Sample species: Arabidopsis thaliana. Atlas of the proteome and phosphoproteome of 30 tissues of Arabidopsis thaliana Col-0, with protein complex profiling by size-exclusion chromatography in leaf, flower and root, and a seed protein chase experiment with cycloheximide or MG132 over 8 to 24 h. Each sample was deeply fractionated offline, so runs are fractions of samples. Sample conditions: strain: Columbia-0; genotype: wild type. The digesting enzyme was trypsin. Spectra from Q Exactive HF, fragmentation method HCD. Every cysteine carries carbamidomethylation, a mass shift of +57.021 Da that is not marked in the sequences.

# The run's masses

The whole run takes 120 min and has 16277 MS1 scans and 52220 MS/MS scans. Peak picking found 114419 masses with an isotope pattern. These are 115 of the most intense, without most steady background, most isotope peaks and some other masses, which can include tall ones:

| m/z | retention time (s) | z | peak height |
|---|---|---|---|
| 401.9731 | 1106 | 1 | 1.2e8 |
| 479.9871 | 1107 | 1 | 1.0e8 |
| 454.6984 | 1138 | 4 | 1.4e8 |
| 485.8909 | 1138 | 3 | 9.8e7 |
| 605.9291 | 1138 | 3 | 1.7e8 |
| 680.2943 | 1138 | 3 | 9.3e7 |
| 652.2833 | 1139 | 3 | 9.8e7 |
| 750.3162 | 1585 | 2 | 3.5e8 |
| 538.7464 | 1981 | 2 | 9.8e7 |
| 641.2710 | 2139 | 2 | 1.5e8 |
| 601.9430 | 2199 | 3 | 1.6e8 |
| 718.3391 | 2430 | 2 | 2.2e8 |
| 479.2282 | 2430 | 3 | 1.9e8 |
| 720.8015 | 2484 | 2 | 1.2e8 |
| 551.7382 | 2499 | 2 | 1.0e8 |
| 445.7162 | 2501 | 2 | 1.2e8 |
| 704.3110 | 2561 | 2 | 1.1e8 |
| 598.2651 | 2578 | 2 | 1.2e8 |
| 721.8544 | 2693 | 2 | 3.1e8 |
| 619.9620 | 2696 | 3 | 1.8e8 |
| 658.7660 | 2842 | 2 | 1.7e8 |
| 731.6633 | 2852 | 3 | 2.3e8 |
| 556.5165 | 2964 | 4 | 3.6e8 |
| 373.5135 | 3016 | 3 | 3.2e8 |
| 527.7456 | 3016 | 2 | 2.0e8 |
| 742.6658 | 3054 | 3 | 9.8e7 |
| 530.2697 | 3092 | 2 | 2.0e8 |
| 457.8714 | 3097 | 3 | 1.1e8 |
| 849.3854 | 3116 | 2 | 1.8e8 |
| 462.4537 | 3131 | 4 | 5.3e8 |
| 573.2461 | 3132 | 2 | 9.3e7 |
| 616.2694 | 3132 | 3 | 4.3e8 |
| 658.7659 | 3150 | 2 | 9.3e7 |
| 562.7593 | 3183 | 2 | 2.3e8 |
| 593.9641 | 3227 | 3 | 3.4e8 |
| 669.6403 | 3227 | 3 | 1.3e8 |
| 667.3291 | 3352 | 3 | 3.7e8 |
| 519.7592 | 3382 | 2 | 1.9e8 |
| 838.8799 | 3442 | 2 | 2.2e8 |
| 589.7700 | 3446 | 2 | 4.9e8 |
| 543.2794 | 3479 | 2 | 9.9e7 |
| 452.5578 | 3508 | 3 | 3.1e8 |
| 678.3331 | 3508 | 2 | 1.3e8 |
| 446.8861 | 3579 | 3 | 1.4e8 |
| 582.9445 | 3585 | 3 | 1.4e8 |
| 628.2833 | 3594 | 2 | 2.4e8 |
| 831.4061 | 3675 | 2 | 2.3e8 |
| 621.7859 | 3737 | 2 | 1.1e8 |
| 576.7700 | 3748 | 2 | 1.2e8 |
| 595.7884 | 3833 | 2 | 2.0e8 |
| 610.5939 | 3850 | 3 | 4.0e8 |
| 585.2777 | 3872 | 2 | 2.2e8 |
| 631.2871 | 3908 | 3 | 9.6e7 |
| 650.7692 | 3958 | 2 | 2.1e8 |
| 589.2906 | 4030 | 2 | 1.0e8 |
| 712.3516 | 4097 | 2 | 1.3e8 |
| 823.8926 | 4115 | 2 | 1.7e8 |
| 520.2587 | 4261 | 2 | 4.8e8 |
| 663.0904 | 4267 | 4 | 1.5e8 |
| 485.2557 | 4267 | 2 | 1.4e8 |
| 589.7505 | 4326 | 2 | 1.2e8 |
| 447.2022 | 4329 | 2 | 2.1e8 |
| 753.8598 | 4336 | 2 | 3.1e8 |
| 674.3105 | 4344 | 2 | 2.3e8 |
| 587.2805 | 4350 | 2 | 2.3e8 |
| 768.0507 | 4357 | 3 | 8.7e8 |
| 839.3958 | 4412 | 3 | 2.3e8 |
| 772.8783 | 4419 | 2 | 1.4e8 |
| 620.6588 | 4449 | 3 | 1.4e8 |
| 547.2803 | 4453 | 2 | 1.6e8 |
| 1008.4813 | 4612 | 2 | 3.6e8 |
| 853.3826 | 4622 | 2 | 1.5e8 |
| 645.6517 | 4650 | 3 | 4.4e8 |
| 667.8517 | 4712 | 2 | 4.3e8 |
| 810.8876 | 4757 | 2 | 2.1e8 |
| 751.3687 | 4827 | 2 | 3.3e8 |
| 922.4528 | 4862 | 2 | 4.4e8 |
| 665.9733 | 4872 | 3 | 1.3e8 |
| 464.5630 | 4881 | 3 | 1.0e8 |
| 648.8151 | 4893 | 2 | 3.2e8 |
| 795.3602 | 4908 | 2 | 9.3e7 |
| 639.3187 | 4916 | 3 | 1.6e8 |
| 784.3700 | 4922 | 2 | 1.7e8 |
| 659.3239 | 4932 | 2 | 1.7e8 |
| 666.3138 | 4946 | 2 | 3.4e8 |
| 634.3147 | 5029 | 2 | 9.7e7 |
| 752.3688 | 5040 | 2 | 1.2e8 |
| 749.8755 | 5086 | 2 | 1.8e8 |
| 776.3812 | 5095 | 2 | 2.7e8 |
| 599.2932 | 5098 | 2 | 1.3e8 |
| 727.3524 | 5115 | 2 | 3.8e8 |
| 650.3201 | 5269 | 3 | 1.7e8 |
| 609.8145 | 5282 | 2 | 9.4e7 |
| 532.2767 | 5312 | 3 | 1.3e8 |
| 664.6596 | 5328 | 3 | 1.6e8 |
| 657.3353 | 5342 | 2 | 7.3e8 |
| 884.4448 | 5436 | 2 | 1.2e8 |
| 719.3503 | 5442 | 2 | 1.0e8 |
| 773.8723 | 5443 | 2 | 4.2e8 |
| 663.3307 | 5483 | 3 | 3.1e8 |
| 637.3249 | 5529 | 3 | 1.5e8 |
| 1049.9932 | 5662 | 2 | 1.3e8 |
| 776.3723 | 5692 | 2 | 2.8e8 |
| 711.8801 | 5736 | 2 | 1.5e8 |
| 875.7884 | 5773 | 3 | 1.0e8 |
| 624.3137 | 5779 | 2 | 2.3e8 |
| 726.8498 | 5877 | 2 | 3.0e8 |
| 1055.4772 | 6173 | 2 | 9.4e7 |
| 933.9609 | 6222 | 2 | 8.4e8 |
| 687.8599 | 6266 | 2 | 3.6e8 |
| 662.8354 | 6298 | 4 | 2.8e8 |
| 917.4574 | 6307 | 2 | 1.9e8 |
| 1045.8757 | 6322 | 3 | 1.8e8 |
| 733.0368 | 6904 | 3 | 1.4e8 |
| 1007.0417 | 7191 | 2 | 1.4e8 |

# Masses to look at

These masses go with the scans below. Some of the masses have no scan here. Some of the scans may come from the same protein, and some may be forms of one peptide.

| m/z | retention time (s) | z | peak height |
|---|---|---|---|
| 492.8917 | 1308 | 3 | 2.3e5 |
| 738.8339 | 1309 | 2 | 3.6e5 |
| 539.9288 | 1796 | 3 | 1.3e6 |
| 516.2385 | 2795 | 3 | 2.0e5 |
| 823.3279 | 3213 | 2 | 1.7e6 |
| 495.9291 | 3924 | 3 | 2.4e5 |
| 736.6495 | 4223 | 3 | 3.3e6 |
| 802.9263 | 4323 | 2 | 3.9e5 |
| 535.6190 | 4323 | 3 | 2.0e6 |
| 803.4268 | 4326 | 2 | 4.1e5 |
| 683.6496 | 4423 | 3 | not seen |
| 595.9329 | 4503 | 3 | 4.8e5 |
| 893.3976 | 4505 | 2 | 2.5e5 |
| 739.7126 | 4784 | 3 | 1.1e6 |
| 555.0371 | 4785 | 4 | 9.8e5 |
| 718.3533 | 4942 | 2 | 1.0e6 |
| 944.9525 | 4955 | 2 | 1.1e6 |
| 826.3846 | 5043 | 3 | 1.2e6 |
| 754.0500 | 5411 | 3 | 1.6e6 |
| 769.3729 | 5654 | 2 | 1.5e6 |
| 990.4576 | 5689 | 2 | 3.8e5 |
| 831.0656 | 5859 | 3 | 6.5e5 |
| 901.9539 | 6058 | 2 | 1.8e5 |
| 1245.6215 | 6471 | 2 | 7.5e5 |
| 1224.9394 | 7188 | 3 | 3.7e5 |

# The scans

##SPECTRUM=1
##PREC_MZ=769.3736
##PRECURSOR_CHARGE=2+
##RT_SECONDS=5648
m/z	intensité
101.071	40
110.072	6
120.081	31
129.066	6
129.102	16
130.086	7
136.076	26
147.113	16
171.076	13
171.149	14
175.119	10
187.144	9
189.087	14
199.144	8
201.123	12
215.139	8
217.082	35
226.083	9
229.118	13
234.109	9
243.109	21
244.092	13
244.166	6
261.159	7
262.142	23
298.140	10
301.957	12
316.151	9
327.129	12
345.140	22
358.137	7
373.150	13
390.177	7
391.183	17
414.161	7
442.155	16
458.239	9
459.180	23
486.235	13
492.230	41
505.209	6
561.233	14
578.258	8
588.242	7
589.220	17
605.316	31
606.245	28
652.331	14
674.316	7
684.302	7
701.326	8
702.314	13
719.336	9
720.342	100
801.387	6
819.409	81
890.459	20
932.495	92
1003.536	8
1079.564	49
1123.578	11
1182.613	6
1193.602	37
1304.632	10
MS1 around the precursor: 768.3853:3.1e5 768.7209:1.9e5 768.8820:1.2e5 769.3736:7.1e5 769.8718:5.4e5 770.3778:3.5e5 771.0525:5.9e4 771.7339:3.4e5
Peptide: TDQNFLVDLTEDK, high, 99%
From: Transmembrane 9 superfamily member 4 (TMN4, Q9FHT4)
Annotated peaks:
101.071  immonium Q
120.081  immonium F
129.102  y1-H2O
130.086  y1-NH3
147.113  y1
187.144  internal-LT-CO
189.087  a2
201.123  internal-DL-CO
215.139  internal-LT
217.082  b2
229.118  internal-DL
243.109  internal-QN
244.092  internal-DQ
261.159  internal-FL
262.142  y2
327.129  b3-H2O
345.140  b3
358.137  internal-DQN
390.177  internal-QNF
391.183  y3
442.155  b4-NH3
458.239  y8-NH3 2+
459.180  b4
492.230  y4
578.258  a5
588.242  b5-H2O
589.220  b5-NH3
605.316  y5
606.245  b5
652.331  y11-H2O 2+
701.326  b6-H2O
702.314  b6-NH3
719.336  b6
720.342  y6
801.387  b7-NH3
819.409  y7
932.495  y8
1079.564  y9
1193.602  y10
1304.632  y11-NH3

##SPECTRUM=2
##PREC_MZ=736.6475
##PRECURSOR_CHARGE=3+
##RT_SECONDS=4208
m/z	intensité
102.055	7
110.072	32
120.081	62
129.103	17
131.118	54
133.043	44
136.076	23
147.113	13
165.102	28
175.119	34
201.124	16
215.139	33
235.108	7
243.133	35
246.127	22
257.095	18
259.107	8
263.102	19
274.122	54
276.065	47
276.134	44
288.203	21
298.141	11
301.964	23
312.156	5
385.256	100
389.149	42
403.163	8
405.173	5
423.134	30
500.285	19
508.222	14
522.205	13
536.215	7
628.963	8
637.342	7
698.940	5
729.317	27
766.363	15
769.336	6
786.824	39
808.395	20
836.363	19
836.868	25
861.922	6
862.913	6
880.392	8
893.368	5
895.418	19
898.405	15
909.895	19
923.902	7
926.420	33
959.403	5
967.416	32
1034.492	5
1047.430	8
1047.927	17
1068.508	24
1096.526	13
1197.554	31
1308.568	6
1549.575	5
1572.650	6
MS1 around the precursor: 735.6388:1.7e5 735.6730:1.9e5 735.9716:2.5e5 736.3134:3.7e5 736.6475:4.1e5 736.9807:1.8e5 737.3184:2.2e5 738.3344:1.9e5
Peptide: ICDFVDCSNGICEHDPIR isolated at M+1, high, 99%
From: Probable xyloglucan galactosyltransferase GT19 (GT19, Q9SUW1)
Annotated peaks:
102.055  immonium E
110.072  immonium H
120.081  immonium F
133.043  immonium C(cam)
175.119  y1
235.108  internal-DF-CO
246.127  a2
263.102  internal-DF
274.122  b2
276.065  internal-CD
288.203  y2
385.256  y3
389.149  b3
403.163  internal-ICE
423.134  internal-CDF
500.285  y4
508.222  a4
522.205  internal-CDFV
536.215  b4
637.342  y5
729.317  y12 2+
786.824  y13 2+
836.363  y14 2+
836.868  y14 2+ iso1
909.895  y15 2+
926.420  y7
967.416  y16 2+
1047.430  y17 2+
1047.927  y17 2+ iso1
1096.526  y9
1572.650  y13

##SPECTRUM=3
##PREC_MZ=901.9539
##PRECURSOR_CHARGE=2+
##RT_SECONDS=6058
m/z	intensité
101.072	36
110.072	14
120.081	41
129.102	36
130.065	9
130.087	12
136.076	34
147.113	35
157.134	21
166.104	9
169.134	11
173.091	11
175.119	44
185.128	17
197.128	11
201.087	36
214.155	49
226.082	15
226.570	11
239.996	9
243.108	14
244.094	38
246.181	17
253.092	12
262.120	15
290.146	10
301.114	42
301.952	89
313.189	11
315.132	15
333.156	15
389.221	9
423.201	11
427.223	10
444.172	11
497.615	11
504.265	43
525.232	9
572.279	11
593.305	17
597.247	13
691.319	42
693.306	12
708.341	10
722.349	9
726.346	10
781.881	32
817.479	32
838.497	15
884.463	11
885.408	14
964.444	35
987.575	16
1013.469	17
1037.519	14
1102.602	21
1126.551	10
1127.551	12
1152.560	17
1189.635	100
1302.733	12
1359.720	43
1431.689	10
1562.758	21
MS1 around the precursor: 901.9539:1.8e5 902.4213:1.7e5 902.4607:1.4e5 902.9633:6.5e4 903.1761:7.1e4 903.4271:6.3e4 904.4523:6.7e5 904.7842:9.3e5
Peptide: AENEGLSDGLSLIEEVK, high, 99%
From: Thylakoid lumenal 29 kDa protein, chloroplastic (TL29, P82281)
Annotated peaks:
129.102  y1-H2O
130.087  y1-NH3
147.113  y1
173.091  a2
201.087  b2
246.181  y2
301.114  internal-NEG
315.132  b3
444.172  b4
504.265  y4
597.247  b6-NH3
817.479  y7
987.575  y9
1102.602  y10
1189.635  y11
1302.733  y12
1359.720  y13

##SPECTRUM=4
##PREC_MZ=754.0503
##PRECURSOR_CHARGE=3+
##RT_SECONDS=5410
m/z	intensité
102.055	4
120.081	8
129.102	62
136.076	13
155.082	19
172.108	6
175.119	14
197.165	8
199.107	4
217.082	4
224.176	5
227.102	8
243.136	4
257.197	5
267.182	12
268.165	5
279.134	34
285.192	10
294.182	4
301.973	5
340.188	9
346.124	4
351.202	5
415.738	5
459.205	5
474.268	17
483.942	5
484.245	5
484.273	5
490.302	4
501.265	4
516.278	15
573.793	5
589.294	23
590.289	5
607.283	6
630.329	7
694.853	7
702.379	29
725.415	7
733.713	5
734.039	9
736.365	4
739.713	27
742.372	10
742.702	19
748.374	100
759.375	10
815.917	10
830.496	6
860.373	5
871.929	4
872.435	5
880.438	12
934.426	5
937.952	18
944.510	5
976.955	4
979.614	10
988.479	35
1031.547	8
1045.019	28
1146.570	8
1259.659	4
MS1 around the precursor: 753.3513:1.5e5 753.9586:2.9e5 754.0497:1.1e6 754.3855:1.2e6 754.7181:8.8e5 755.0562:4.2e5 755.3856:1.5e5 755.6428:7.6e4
Peptide: (carb)-KLTDELEELDSNKLDAVER, fairly high, 90%
From: Beta carbonic anhydrase 3 (BCA3, Q9ZUC2)
Annotated peaks:
102.055  immonium E
172.108  b1
175.119  y1
217.082  internal-TD
243.136  internal-EL
257.197  a2
267.182  b2-H2O
268.165  b2-NH3
285.192  b2
346.124  internal-TDE
415.738  y7 2+
459.205  internal-LTDE
474.268  y4
484.245  b4-NH3
501.265  b4
516.278  y9 2+
573.793  y10 2+
589.294  y5
630.329  y11 2+
694.853  y12 2+
702.379  y6
748.374  parent-NH3 3+
759.375  y13 2+
815.917  y14 2+
871.929  y15-NH3 2+
872.435  b7
880.438  y15 2+
937.952  y16 2+
944.510  y8
988.479  y17 2+
1031.547  y9
1045.019  y18 2+
1146.570  y10
1259.659  y11

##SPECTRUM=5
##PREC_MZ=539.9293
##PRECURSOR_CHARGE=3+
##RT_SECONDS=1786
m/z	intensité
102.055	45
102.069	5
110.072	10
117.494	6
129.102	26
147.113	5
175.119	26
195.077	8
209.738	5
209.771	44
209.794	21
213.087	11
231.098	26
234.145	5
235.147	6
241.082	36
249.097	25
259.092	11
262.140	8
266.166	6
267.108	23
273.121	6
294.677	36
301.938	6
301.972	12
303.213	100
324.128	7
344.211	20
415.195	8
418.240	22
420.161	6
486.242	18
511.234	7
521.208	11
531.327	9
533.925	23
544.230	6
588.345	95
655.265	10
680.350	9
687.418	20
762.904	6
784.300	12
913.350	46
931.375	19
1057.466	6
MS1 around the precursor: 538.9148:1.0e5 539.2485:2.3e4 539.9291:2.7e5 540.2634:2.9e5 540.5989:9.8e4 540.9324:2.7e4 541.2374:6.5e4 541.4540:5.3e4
Peptide: EEEEREEVGLDKR, high, 99%
From: CDPK-related kinase 2 (CRK2, Q9LJL9)
Annotated peaks:
102.055  a1
175.119  y1
231.098  a2
241.082  b2-H2O
259.092  b2
266.166  y4 2+
294.677  y5 2+
303.213  y2
344.211  y6 2+
415.195  internal-EER
418.240  y3
531.327  y4
533.925  parent-H2O 3+
544.230  b9 2+
588.345  y5
655.265  b5-H2O
680.350  y11 2+
687.418  y6
913.350  b7-H2O

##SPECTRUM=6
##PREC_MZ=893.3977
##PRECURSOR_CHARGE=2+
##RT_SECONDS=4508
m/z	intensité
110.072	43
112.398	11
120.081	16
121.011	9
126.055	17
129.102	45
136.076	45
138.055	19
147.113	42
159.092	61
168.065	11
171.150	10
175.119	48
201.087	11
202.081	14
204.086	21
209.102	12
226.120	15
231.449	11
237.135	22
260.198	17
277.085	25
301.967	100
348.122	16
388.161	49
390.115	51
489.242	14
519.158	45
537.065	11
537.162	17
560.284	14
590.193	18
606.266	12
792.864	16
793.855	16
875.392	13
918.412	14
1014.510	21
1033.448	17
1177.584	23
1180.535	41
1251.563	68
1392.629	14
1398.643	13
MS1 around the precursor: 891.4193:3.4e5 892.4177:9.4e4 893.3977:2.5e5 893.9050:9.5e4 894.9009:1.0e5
Peptide: SNWFAFDDDKAANER, high, 99%
From: SIT4 phosphatase-associated family protein (At1g30470, F4I6B2)
Annotated peaks:
120.081  immonium F
159.092  immonium W
175.119  y1
202.081  b2
388.161  b3
489.242  y4
560.284  y5
606.266  b5
792.864  y13 2+
918.412  y8
1033.448  y9
1180.535  y10
1251.563  y11
1398.643  y12

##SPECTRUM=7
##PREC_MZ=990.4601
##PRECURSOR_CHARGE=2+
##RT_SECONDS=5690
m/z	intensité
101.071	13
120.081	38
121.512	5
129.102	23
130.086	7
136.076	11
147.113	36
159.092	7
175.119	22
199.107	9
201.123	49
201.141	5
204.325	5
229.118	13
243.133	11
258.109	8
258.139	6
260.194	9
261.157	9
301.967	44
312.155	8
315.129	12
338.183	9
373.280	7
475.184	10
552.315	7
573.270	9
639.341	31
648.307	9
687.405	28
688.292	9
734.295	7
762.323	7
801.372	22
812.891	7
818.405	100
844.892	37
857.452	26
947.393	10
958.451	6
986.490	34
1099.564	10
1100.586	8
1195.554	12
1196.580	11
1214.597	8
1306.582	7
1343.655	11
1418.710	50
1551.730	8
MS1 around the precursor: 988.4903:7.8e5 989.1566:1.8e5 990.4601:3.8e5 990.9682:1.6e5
Peptide: FGSPTM(ox)EDIEAFSTIYR, high, 99%
From: hypothetical protein (AT9943_LOCUS5713, A0A7G2E7V6)
Annotated peaks:
120.081  immonium F
136.076  immonium Y
175.119  y1
338.183  y2
475.184  internal-PTM(ox)E
552.315  y4
573.270  b6-CH4SO
639.341  y5
812.891  y14-CH4SO 2+
844.892  y14 2+
857.452  y7
958.451  parent-CH4SO 2+
986.490  y8
1099.564  y9
1196.580  y10-H2O
1214.597  y10
1343.655  y11

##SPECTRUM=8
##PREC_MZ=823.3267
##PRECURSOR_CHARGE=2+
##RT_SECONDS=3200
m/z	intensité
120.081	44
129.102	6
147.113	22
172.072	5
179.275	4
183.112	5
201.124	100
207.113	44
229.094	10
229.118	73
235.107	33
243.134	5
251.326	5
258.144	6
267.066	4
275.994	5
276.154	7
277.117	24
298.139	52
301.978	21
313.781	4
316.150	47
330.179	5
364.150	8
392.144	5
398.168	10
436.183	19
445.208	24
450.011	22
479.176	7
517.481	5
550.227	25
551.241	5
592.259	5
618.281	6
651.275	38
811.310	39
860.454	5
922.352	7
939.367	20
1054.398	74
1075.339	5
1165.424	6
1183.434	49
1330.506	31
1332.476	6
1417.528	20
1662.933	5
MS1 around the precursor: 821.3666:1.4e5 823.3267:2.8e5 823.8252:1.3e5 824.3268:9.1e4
Peptide: DLSFEDQCTNCEK, high, 99%
From: Beta carbonic anhydrase 3 (BCA3, Q9ZUC2)
Annotated peaks:
120.081  immonium F
129.102  y1-H2O
147.113  y1
201.124  a2
207.113  internal-SF-CO
229.118  b2
235.107  internal-SF
258.144  y2-H2O
276.154  y2
277.117  internal-FE
298.139  b3-H2O
316.150  b3
364.150  internal-SFE
392.144  internal-FED
436.183  y3
445.208  b4-H2O
479.176  internal-SFED
550.227  y4
592.259  b5
651.275  y5
811.310  y6
922.352  y7-NH3
939.367  y7
1054.398  y8
1165.424  y9-H2O
1183.434  y9
1330.506  y10
1417.528  y11

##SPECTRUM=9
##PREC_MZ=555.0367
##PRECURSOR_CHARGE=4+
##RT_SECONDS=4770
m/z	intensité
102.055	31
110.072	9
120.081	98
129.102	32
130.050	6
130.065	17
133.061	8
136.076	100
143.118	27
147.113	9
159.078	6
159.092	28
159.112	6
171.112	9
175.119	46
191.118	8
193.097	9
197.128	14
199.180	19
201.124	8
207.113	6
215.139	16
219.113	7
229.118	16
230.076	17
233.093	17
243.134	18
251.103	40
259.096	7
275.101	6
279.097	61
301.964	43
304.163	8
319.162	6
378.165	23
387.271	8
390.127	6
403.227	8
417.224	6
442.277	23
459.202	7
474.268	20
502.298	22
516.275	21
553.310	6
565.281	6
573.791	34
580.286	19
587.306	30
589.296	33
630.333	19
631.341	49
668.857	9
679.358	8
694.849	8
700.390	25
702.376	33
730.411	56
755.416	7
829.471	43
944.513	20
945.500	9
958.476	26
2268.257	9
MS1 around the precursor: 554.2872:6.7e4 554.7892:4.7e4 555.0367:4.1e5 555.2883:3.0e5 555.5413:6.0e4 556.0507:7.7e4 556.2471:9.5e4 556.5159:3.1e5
Against scan 4, this peptide measures about 43.01 Da lighter. Shared peaks include scan 4's y4, y5, y6, y8, y9 2+, y10 2+, y11 2+ and y12 2+.
Peptide: KLTDELEELDSNKLDAVER, high, 99%
From: Beta carbonic anhydrase 3 (BCA3, Q9ZUC2)
Annotated peaks:
102.055  immonium E
175.119  y1
304.163  y2
403.227  y3
474.268  y4
516.275  y9 2+
565.281  y10-NH3 2+
573.791  y10 2+
587.306  b5
589.296  y5
630.333  y11 2+
694.849  y12 2+
700.390  b6
702.376  y6
944.513  y8
958.476  b8

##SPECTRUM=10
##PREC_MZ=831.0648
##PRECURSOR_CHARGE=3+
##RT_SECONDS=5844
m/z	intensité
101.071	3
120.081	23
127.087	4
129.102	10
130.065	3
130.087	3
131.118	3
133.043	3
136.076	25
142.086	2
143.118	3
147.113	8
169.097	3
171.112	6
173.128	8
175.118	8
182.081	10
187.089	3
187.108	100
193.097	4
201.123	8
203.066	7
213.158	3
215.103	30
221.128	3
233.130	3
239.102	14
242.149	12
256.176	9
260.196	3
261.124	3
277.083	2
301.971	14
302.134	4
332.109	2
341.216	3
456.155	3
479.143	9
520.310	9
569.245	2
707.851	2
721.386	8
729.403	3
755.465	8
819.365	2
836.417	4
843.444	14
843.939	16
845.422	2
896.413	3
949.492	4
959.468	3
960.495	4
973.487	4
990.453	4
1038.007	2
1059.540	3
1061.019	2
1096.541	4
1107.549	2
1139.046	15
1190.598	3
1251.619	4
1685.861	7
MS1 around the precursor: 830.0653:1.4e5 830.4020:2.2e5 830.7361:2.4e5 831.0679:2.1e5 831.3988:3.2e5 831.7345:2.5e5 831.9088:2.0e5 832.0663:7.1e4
Peptide: DVSDEM(ox)IPHVQQFLDSNPYLK, high, 99%
From: Mechanosensitive ion channel protein 1, mitochondrial (MSL1, Q8VZL4)
Annotated peaks:
101.071  immonium Q
120.081  immonium F
129.102  y1-H2O
130.087  y1-NH3
136.076  immonium Y
147.113  y1
187.108  a2
203.066  internal-SD
215.103  b2
233.130  internal-M(ox)I-CO
260.196  y2
261.124  internal-M(ox)I
277.083  internal-EM(ox)
302.134  b3
332.109  internal-SDE
479.143  internal-SDEM(ox)
520.310  y4
721.386  y6
836.417  y7
843.444  y14 2+
843.939  y14 2+ iso1
949.492  y8
973.487  y16 2+
1038.007  y17 2+
1139.046  y19 2+
1685.861  y14

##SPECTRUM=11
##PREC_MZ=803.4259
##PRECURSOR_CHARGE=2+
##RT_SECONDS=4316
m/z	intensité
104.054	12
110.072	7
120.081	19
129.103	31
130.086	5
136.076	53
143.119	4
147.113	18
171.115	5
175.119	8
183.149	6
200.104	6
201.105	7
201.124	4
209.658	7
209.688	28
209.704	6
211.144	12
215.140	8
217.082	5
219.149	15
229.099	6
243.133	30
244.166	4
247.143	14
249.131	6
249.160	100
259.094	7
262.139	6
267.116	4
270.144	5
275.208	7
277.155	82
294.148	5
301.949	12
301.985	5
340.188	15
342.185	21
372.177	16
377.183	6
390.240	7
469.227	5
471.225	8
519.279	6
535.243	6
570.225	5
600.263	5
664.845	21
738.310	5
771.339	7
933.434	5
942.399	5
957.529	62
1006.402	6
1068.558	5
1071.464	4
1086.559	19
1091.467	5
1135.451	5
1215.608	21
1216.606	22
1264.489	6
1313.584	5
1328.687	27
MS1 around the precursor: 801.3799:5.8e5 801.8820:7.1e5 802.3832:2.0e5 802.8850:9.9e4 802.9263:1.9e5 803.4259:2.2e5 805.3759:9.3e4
Peptide: YIIEEPLEDVEKK isolated at M+1, high, 99%
From: SIT4 phosphatase-associated family protein (At1g30470, F4I6B2)
Annotated peaks:
129.103  y1-H2O
130.086  y1-NH3
136.076  immonium Y
147.113  y1
183.149  internal-PL-CO
211.144  internal-PL
215.140  internal-IE-CO
243.133  internal-IE
249.160  a2
259.094  internal-EE
275.208  y2
277.155  b2
340.188  internal-EPL
372.177  internal-IEE
390.240  b3
469.227  internal-IEEP
519.279  b4
664.845  y11 2+
957.529  y8
1068.558  y9-H2O
1086.559  y9
1215.608  y10
1216.606  y10 iso1
1328.687  y11

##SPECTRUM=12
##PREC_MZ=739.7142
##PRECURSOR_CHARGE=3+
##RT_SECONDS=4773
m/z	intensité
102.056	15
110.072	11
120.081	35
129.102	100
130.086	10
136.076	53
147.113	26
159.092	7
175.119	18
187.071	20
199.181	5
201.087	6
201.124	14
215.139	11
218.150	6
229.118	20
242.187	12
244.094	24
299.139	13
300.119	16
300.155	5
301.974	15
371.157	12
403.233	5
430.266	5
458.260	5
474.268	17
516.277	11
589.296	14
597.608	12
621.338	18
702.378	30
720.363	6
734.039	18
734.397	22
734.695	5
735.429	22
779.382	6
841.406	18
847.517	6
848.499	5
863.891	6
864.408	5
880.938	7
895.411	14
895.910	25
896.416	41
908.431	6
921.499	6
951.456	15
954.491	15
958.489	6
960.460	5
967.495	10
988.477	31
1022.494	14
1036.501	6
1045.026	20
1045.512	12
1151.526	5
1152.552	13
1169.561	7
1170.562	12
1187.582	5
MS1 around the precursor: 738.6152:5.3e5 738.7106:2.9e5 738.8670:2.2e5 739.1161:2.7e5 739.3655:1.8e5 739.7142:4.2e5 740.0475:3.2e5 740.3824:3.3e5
The same neutral mass as scan 9, at another charge and at about the same time. The peaks in common include scan 9's y1, y3, y4, y5, y6 and y9 2+.
Peptide: KLTDELEELDSNKLDAVER, high, 99%
From: Beta carbonic anhydrase 3 (BCA3, Q9ZUC2)
Annotated peaks:
102.056  immonium E
175.119  y1
242.187  b2
300.155  internal-LDA
403.233  y3
430.266  a4
458.260  b4
474.268  y4
516.277  y9 2+
589.296  y5
621.338  y11-H2O 2+
702.378  y6
734.039  parent-NH3 3+
988.477  y17 2+
1036.501  y18-NH3 2+
1045.026  y18 2+
1169.561  b10-NH3

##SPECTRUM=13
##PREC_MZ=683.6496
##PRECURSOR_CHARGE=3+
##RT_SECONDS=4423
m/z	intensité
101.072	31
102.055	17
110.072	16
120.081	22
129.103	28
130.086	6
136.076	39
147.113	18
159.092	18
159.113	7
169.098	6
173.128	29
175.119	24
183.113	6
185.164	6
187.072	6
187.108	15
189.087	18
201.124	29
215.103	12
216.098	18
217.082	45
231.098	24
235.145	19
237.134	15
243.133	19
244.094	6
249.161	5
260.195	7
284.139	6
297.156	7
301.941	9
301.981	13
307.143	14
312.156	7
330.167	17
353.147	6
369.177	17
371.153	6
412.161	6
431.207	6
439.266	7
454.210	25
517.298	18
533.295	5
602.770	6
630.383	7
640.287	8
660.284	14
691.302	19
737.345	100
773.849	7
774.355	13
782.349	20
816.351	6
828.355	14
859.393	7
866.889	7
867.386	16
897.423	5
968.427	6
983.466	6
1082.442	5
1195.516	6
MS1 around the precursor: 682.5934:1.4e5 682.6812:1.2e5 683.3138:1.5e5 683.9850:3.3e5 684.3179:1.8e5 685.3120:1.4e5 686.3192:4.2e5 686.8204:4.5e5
Peptide: LSESEVHDTNTVPWFCK, high, 99%
From: Pachytene checkpoint protein 2 homolog (PCH2, Q8H1F9)
Annotated peaks:
102.055  immonium E
110.072  immonium H
120.081  immonium F
129.103  y1-H2O
130.086  y1-NH3
147.113  y1
159.092  immonium W
173.128  a2
183.113  b2-H2O
201.124  b2
307.143  y2
312.156  b3-H2O
330.167  b3
369.177  y5 2+
431.207  internal-PWF
454.210  y3
640.287  y4
737.345  y5
968.427  y16 2+
1195.516  b11-H2O

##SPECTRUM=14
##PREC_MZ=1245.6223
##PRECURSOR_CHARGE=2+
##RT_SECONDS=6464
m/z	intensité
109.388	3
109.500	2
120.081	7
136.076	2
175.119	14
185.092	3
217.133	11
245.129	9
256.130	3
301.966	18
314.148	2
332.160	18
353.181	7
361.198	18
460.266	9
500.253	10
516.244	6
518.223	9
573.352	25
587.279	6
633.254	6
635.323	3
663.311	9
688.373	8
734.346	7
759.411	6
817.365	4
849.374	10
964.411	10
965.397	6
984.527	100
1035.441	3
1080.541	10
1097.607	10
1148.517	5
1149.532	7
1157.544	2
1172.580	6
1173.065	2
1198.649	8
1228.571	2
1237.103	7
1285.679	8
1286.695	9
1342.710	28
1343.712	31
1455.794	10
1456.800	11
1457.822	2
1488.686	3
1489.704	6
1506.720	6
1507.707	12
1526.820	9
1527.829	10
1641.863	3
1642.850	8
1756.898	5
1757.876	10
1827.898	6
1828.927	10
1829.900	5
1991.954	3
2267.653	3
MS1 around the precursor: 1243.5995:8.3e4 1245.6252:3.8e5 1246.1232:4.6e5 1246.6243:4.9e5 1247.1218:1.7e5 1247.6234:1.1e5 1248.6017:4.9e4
Peptide: FPSPAYADDALGSTIPQADLVWR, high, 99%
From: Inorganic phosphate transporter 1-4 (PHT1-4, Q96303)
Annotated peaks:
120.081  immonium F
136.076  immonium Y
175.119  y1
185.092  internal-PS
217.133  a2
245.129  b2
256.130  internal-SPA
314.148  b3-H2O
332.160  b3
353.181  internal-PSPA
361.198  y2
460.266  y3
500.253  b5
516.244  internal-PSPAY
518.223  internal-PAYAD
573.352  y4
587.279  internal-PSPAYA
633.254  internal-PAYADD
635.323  a6
663.311  b6
688.373  y5
734.346  b7
759.411  y6
849.374  b8
964.411  b9
984.527  y8
1035.441  b10
1097.607  y9
1148.517  b11
1198.649  y10
1237.103  parent-NH3 2+
1285.679  y11
1342.710  y12
1343.712  y12 iso1
1455.794  y13
1456.800  y13 iso1
1488.686  b15-H2O
1506.720  b15
1526.820  y14
1527.829  y14 iso1
1641.863  y15
1756.898  y16
1827.898  y17

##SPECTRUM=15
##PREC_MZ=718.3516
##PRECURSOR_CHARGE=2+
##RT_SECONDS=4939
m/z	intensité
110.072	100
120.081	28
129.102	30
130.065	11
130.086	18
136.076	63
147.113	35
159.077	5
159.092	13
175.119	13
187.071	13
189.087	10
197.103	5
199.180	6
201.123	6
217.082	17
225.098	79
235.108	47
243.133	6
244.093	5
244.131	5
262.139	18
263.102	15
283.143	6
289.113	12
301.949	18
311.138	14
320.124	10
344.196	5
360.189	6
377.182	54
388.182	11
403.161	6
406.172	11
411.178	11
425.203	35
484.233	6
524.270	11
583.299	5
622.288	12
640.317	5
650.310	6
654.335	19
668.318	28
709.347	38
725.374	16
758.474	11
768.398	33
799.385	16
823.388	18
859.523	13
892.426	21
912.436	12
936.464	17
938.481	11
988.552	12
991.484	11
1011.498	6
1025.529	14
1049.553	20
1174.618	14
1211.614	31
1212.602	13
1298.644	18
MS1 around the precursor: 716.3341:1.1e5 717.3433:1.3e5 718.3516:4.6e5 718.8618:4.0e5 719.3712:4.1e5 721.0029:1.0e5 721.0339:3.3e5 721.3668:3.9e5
Peptide: HSWSGLPFVYDK, high, 99%
From: Arogenate dehydrogenase 2, chloroplastic (TYRAAT2, Q9LMR3)
Annotated peaks:
110.072  immonium H
120.081  immonium F
129.102  y1-H2O
130.086  y1-NH3
136.076  immonium Y
147.113  y1
159.092  immonium W
197.103  a2
225.098  b2
244.131  y2-H2O
262.139  y2
344.196  internal-PFV
411.178  b3
425.203  y3
524.270  y4
622.288  internal-PFVYD
640.317  a6
650.310  b6-H2O
668.318  b6
709.347  parent-H2O 2+
768.398  y6
912.436  b8
1011.498  b9
1025.529  y9
1211.614  y10
1298.644  y11

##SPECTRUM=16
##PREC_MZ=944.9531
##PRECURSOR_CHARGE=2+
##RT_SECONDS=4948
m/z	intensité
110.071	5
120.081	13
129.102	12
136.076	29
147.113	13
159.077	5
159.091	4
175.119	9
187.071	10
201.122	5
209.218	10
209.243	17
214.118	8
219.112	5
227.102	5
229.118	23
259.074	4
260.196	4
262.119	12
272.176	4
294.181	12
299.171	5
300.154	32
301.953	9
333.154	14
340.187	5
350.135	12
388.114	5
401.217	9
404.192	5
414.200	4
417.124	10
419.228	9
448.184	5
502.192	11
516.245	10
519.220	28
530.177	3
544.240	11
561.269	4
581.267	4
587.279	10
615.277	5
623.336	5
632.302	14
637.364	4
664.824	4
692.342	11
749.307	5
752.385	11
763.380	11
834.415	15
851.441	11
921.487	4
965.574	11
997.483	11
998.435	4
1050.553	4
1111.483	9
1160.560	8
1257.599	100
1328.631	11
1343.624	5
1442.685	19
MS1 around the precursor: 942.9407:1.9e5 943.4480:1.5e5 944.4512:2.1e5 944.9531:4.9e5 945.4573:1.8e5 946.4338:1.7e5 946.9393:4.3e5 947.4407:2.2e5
Peptide: IDAFNAPYYAASSEELK, high, 99%
From: Jasmonate O-methyltransferase (JMT, Q9AR07)
Annotated peaks:
120.081  immonium F
129.102  y1-H2O
136.076  immonium Y
147.113  y1
159.077  internal-AS
187.071  internal-DA
201.122  a2
219.112  internal-AF
229.118  b2
260.196  y2
262.119  internal-FN
300.154  b3
333.154  internal-AFN
404.192  internal-AFNA
448.184  internal-DAFN
544.240  b5-NH3
561.269  b5
615.277  b6-NH3
632.302  b6
664.824  y12 2+
692.342  y6
763.380  y7
834.415  y8
997.483  y9
1160.560  y10
1257.599  y11
1328.631  y12
1442.685  y13

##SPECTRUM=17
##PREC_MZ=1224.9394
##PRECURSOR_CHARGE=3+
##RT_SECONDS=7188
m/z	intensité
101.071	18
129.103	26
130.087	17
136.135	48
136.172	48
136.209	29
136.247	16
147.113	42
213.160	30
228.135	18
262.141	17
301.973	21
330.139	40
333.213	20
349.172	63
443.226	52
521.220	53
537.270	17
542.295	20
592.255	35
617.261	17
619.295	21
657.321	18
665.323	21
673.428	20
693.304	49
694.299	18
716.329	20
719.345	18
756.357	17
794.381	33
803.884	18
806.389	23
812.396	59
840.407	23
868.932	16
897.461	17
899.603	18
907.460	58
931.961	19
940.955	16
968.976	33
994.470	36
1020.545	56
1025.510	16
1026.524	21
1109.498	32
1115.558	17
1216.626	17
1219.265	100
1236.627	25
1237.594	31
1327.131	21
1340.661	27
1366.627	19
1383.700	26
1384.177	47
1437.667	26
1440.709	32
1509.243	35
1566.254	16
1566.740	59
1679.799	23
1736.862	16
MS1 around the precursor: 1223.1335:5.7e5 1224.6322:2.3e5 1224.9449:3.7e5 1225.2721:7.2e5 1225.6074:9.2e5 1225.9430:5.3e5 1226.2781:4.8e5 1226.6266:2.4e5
Peptide: NSQLVDHLLSECNLIGSILEAEKDSTLTAGDSDK, high, 99%
From: SIT4 phosphatase-associated family protein (At1g30470, F4I6B2)
Annotated peaks:
101.071  immonium Q
129.103  y1-H2O
130.087  y1-NH3
147.113  y1
213.160  internal-LV
228.135  internal-NL
262.141  y2
330.139  b3
349.172  y3
443.226  b4
521.220  y5
542.295  b5
592.255  y6
619.295  y12 2+
657.321  b6
693.304  y7
719.345  y14 2+
794.381  b7
803.884  b14-NH3 2+
806.389  y8
812.396  b14 2+
840.407  y16 2+
868.932  b15 2+
897.461  b16 2+
907.460  b8
931.961  b17-H2O 2+
940.955  b17 2+
968.976  y19 2+
994.470  y10
1020.545  b9
1025.510  y20 2+
1109.498  y11
1219.265  parent-NH3 3+
1236.627  b11
1237.594  y12
1327.131  y25 2+
1366.627  y13
1383.700  b25 2+
1437.667  y14
1566.254  y29 2+
1679.799  y16
1736.862  b15

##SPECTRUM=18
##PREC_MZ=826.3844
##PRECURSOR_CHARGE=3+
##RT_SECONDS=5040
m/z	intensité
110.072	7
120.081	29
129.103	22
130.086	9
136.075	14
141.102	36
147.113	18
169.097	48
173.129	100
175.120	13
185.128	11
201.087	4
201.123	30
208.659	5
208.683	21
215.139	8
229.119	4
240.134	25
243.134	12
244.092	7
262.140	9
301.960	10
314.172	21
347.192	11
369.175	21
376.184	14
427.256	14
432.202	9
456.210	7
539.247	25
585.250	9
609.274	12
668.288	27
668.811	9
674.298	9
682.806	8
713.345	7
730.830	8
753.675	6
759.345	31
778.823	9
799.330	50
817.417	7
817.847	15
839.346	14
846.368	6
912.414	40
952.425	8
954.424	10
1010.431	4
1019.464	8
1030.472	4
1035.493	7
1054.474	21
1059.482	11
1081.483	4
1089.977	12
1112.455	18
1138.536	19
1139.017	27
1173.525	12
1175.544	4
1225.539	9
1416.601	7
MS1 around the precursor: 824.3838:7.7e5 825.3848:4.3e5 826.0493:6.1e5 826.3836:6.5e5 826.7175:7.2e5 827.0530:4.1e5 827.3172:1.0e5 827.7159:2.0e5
Peptide: SLPAAESEKFNENFLMEYNDK isolated at M+1, high, 99%
From: COP9 signalosome complex subunit 6b (CSN6B, Q8W1P0)
Annotated peaks:
120.081  immonium F
129.103  y1-H2O
130.086  y1-NH3
136.075  immonium Y
141.102  internal-PA-CO
147.113  y1
169.097  internal-PA
173.129  a2
201.087  internal-AE
201.123  b2
240.134  internal-PAA
244.092  internal-NE
262.140  y2
369.175  internal-PAAE
376.184  y3
456.210  internal-PAAES
539.247  y4
585.250  internal-PAAESE
668.288  y5
759.345  y19 3+
799.330  y6
912.414  y7
954.424  y15 2+
1010.431  y16-NH3 2+
1054.474  y17 2+
1059.482  y8
1081.483  y18-NH3 2+
1089.977  y18 2+
1173.525  y9
1416.601  y11

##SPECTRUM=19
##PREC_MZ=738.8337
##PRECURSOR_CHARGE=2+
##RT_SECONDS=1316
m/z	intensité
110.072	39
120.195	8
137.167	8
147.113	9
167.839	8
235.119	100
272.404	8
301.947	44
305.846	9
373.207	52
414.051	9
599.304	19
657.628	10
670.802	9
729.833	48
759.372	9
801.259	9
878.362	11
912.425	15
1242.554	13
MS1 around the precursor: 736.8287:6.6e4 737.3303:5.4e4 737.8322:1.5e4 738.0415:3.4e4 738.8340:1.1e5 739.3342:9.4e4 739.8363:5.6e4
Peptide: HPSENPSEPEPEK, fairly high, 90%
From: SIT4 phosphatase-associated family protein (At1g30470, F4I6B2)
Annotated peaks:
110.072  immonium H
147.113  y1
235.119  b2
373.207  y3
599.304  y5
729.833  parent-H2O 2+
878.362  b8
912.425  y8
1242.554  y11

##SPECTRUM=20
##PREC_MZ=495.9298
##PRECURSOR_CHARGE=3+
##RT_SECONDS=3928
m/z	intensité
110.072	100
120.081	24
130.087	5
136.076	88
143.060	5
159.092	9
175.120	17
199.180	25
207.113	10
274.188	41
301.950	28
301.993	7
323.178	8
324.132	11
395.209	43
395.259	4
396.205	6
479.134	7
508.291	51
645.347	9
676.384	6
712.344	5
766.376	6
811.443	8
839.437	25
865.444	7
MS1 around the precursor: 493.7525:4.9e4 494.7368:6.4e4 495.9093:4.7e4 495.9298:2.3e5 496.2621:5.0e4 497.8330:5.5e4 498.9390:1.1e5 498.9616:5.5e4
Peptide: RFTLGTYHIYGR isolated at M+2, medium, 75%
From: SIT4 phosphatase-associated family protein (At1g30470, F4I6B2), if the peptide is right
Annotated peaks:
110.072  immonium H
120.081  immonium F
136.076  immonium Y
175.120  y1
323.178  y5 2+
395.209  y3
508.291  y4
645.347  y5
676.384  b6
839.437  b7

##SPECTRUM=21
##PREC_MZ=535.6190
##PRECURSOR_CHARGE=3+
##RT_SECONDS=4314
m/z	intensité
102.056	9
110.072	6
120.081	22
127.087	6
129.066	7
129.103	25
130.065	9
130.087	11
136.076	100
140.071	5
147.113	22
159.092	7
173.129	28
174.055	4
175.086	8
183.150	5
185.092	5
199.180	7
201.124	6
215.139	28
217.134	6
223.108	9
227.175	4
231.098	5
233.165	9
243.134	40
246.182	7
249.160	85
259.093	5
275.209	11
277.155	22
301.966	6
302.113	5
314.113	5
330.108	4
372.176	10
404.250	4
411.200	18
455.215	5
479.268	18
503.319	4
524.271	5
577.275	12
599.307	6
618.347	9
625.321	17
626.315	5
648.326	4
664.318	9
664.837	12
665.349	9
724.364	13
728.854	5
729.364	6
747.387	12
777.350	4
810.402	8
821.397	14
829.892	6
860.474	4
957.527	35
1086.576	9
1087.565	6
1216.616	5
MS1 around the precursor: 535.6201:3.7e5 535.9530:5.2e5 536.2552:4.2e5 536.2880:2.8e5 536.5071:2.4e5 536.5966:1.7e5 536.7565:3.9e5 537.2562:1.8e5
Peptide: YIIEEPLEDVEKK, high, 99%
From: SIT4 phosphatase-associated family protein (At1g30470, F4I6B2)
Annotated peaks:
102.056  immonium E
129.103  y1-H2O
130.087  y1-NH3
136.076  immonium Y
147.113  y1
199.180  internal-II-CO
215.139  internal-IE-CO
227.175  internal-II
231.098  internal-EE-CO
243.134  internal-IE
249.160  a2
259.093  internal-EE
275.209  y2
277.155  b2
372.176  internal-IEE
404.250  y3
455.215  internal-PLED
479.268  y8 2+
503.319  y4
599.307  y10-H2O 2+
618.347  y5
648.326  b5
747.387  y6
860.474  y7
957.527  y8
1086.576  y9

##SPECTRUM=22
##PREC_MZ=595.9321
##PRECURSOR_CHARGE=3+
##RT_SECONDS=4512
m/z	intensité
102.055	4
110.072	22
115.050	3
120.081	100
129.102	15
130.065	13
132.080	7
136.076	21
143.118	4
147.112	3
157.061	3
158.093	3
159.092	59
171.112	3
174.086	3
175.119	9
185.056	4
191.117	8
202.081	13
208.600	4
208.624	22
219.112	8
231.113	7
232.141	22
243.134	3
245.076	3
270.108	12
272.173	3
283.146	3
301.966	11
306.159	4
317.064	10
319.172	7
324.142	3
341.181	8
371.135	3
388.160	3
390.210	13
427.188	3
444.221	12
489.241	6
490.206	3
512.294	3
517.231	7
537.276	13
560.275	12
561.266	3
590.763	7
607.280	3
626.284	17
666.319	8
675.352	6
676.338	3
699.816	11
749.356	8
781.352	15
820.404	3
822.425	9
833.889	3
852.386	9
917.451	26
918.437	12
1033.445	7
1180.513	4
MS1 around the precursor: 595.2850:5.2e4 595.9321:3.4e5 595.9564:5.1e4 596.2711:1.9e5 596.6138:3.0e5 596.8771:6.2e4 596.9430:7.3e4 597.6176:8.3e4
The same neutral mass as scan 6, in a different charge state and at about the same time. Recurring here: scan 6's b2, b3, y1, y4, y5, y9 and y10.
Peptide: SNWFAFDDDKAANER, high, 99%
From: SIT4 phosphatase-associated family protein (At1g30470, F4I6B2)
Annotated peaks:
102.055  immonium E
120.081  immonium F
158.093  y1-NH3
159.092  immonium W
174.086  a2
175.119  y1
185.056  b2-NH3
191.117  internal-FA-CO
202.081  b2
219.112  internal-FA
371.135  b3-NH3
388.160  b3
489.241  y4
517.231  y9 2+
560.275  y5
590.763  y10 2+
626.284  y11 2+
699.816  y12 2+
918.437  y8
1033.445  y9
1180.513  y10

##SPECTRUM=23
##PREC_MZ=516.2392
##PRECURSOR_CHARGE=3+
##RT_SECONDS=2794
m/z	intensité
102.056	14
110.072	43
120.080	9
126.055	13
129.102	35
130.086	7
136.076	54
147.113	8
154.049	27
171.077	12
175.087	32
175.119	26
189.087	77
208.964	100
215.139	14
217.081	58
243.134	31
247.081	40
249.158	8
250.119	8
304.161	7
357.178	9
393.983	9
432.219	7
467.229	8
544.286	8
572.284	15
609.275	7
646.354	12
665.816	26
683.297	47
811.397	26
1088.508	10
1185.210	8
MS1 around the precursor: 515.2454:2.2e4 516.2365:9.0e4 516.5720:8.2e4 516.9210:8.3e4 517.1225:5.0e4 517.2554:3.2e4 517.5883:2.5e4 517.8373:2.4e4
Peptide: SELENYKSEYER, high, 99%
From: Protein MICRORCHIDIA 6 (MORC6, Q56Y74)
Annotated peaks:
102.056  immonium E
136.076  immonium Y
175.119  y1
189.087  a2
215.139  internal-EL-CO
217.081  b2
243.134  internal-EL
304.161  y2
357.178  internal-LEN
467.229  y3
609.275  y9 2+
665.816  y10 2+
683.297  y5
811.397  y6
1088.508  y8

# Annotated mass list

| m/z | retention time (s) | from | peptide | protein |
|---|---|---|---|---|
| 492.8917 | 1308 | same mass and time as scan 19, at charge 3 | HPSENPSEPEPEK | SIT4 phosphatase-associated family protein (F4I6B2) |
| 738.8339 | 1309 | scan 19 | HPSENPSEPEPEK | SIT4 phosphatase-associated family protein (F4I6B2) |
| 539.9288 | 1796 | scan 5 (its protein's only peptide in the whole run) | EEEEREEVGLDKR | CRK2 (rests on one peptide) |
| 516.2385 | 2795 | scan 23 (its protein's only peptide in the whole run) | SELENYKSEYER | MORC6 (rests on one peptide) |
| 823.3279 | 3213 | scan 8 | DLSFEDQCTNCEK | BCA3 |
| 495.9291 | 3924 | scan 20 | RFTLGTYHIYGR isolated at M+2 (uncertain) | SIT4 phosphatase-associated family protein (F4I6B2), if the peptide is right |
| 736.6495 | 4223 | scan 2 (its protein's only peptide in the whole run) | ICDFVDCSNGICEHDPIR isolated at M+1 | GT19 (rests on one peptide) |
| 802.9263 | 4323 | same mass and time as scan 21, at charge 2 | YIIEEPLEDVEKK | SIT4 phosphatase-associated family protein (F4I6B2) |
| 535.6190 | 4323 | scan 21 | YIIEEPLEDVEKK | SIT4 phosphatase-associated family protein (F4I6B2) |
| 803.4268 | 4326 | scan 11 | YIIEEPLEDVEKK isolated at M+1 | SIT4 phosphatase-associated family protein (F4I6B2) |
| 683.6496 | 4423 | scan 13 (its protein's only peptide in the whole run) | LSESEVHDTNTVPWFCK | PCH2 (rests on one peptide) |
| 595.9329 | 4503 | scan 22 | SNWFAFDDDKAANER | SIT4 phosphatase-associated family protein (F4I6B2) |
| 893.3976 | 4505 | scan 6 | SNWFAFDDDKAANER | SIT4 phosphatase-associated family protein (F4I6B2) |
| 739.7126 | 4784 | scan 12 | KLTDELEELDSNKLDAVER | BCA3 |
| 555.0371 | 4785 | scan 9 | KLTDELEELDSNKLDAVER | BCA3 |
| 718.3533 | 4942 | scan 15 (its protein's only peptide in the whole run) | HSWSGLPFVYDK | TYRAAT2 (rests on one peptide) |
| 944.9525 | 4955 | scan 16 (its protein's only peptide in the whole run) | IDAFNAPYYAASSEELK | JMT (rests on one peptide) |
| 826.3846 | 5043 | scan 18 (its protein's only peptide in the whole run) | SLPAAESEKFNENFLMEYNDK isolated at M+1 | CSN6B (rests on one peptide) |
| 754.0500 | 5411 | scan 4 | (carb)-KLTDELEELDSNKLDAVER | BCA3 |
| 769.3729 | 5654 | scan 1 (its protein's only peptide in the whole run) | TDQNFLVDLTEDK | TMN4 (rests on one peptide) |
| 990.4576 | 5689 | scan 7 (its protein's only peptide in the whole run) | FGSPTM(ox)EDIEAFSTIYR | hypothetical protein (A0A7G2E7V6) (rests on one peptide) |
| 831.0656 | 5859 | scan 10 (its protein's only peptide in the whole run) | DVSDEM(ox)IPHVQQFLDSNPYLK | MSL1 (rests on one peptide) |
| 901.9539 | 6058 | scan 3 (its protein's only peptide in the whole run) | AENEGLSDGLSLIEEVK | TL29 (rests on one peptide) |
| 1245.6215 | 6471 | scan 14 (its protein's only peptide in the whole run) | FPSPAYADDALGSTIPQADLVWR | PHT1-4 (rests on one peptide) |
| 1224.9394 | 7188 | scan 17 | NSQLVDHLLSECNLIGSILEAEKDSTLTAGDSDK | SIT4 phosphatase-associated family protein (F4I6B2) |

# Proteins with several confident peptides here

- Scans 4, 8, 9 and 12: 2 peptides of Beta carbonic anhydrase 3 (BCA3, Q9ZUC2). These scans cover residues 33-51 and 191-203 of its 258 residues.
- Scans 6, 11, 17, 19, 21 and 22: 4 peptides of SIT4 phosphatase-associated family protein (At1g30470, F4I6B2). These scans cover residues 61-73, 393-426, 585-599 and 650-662 of its 811 residues. Scan 20 may belong here too.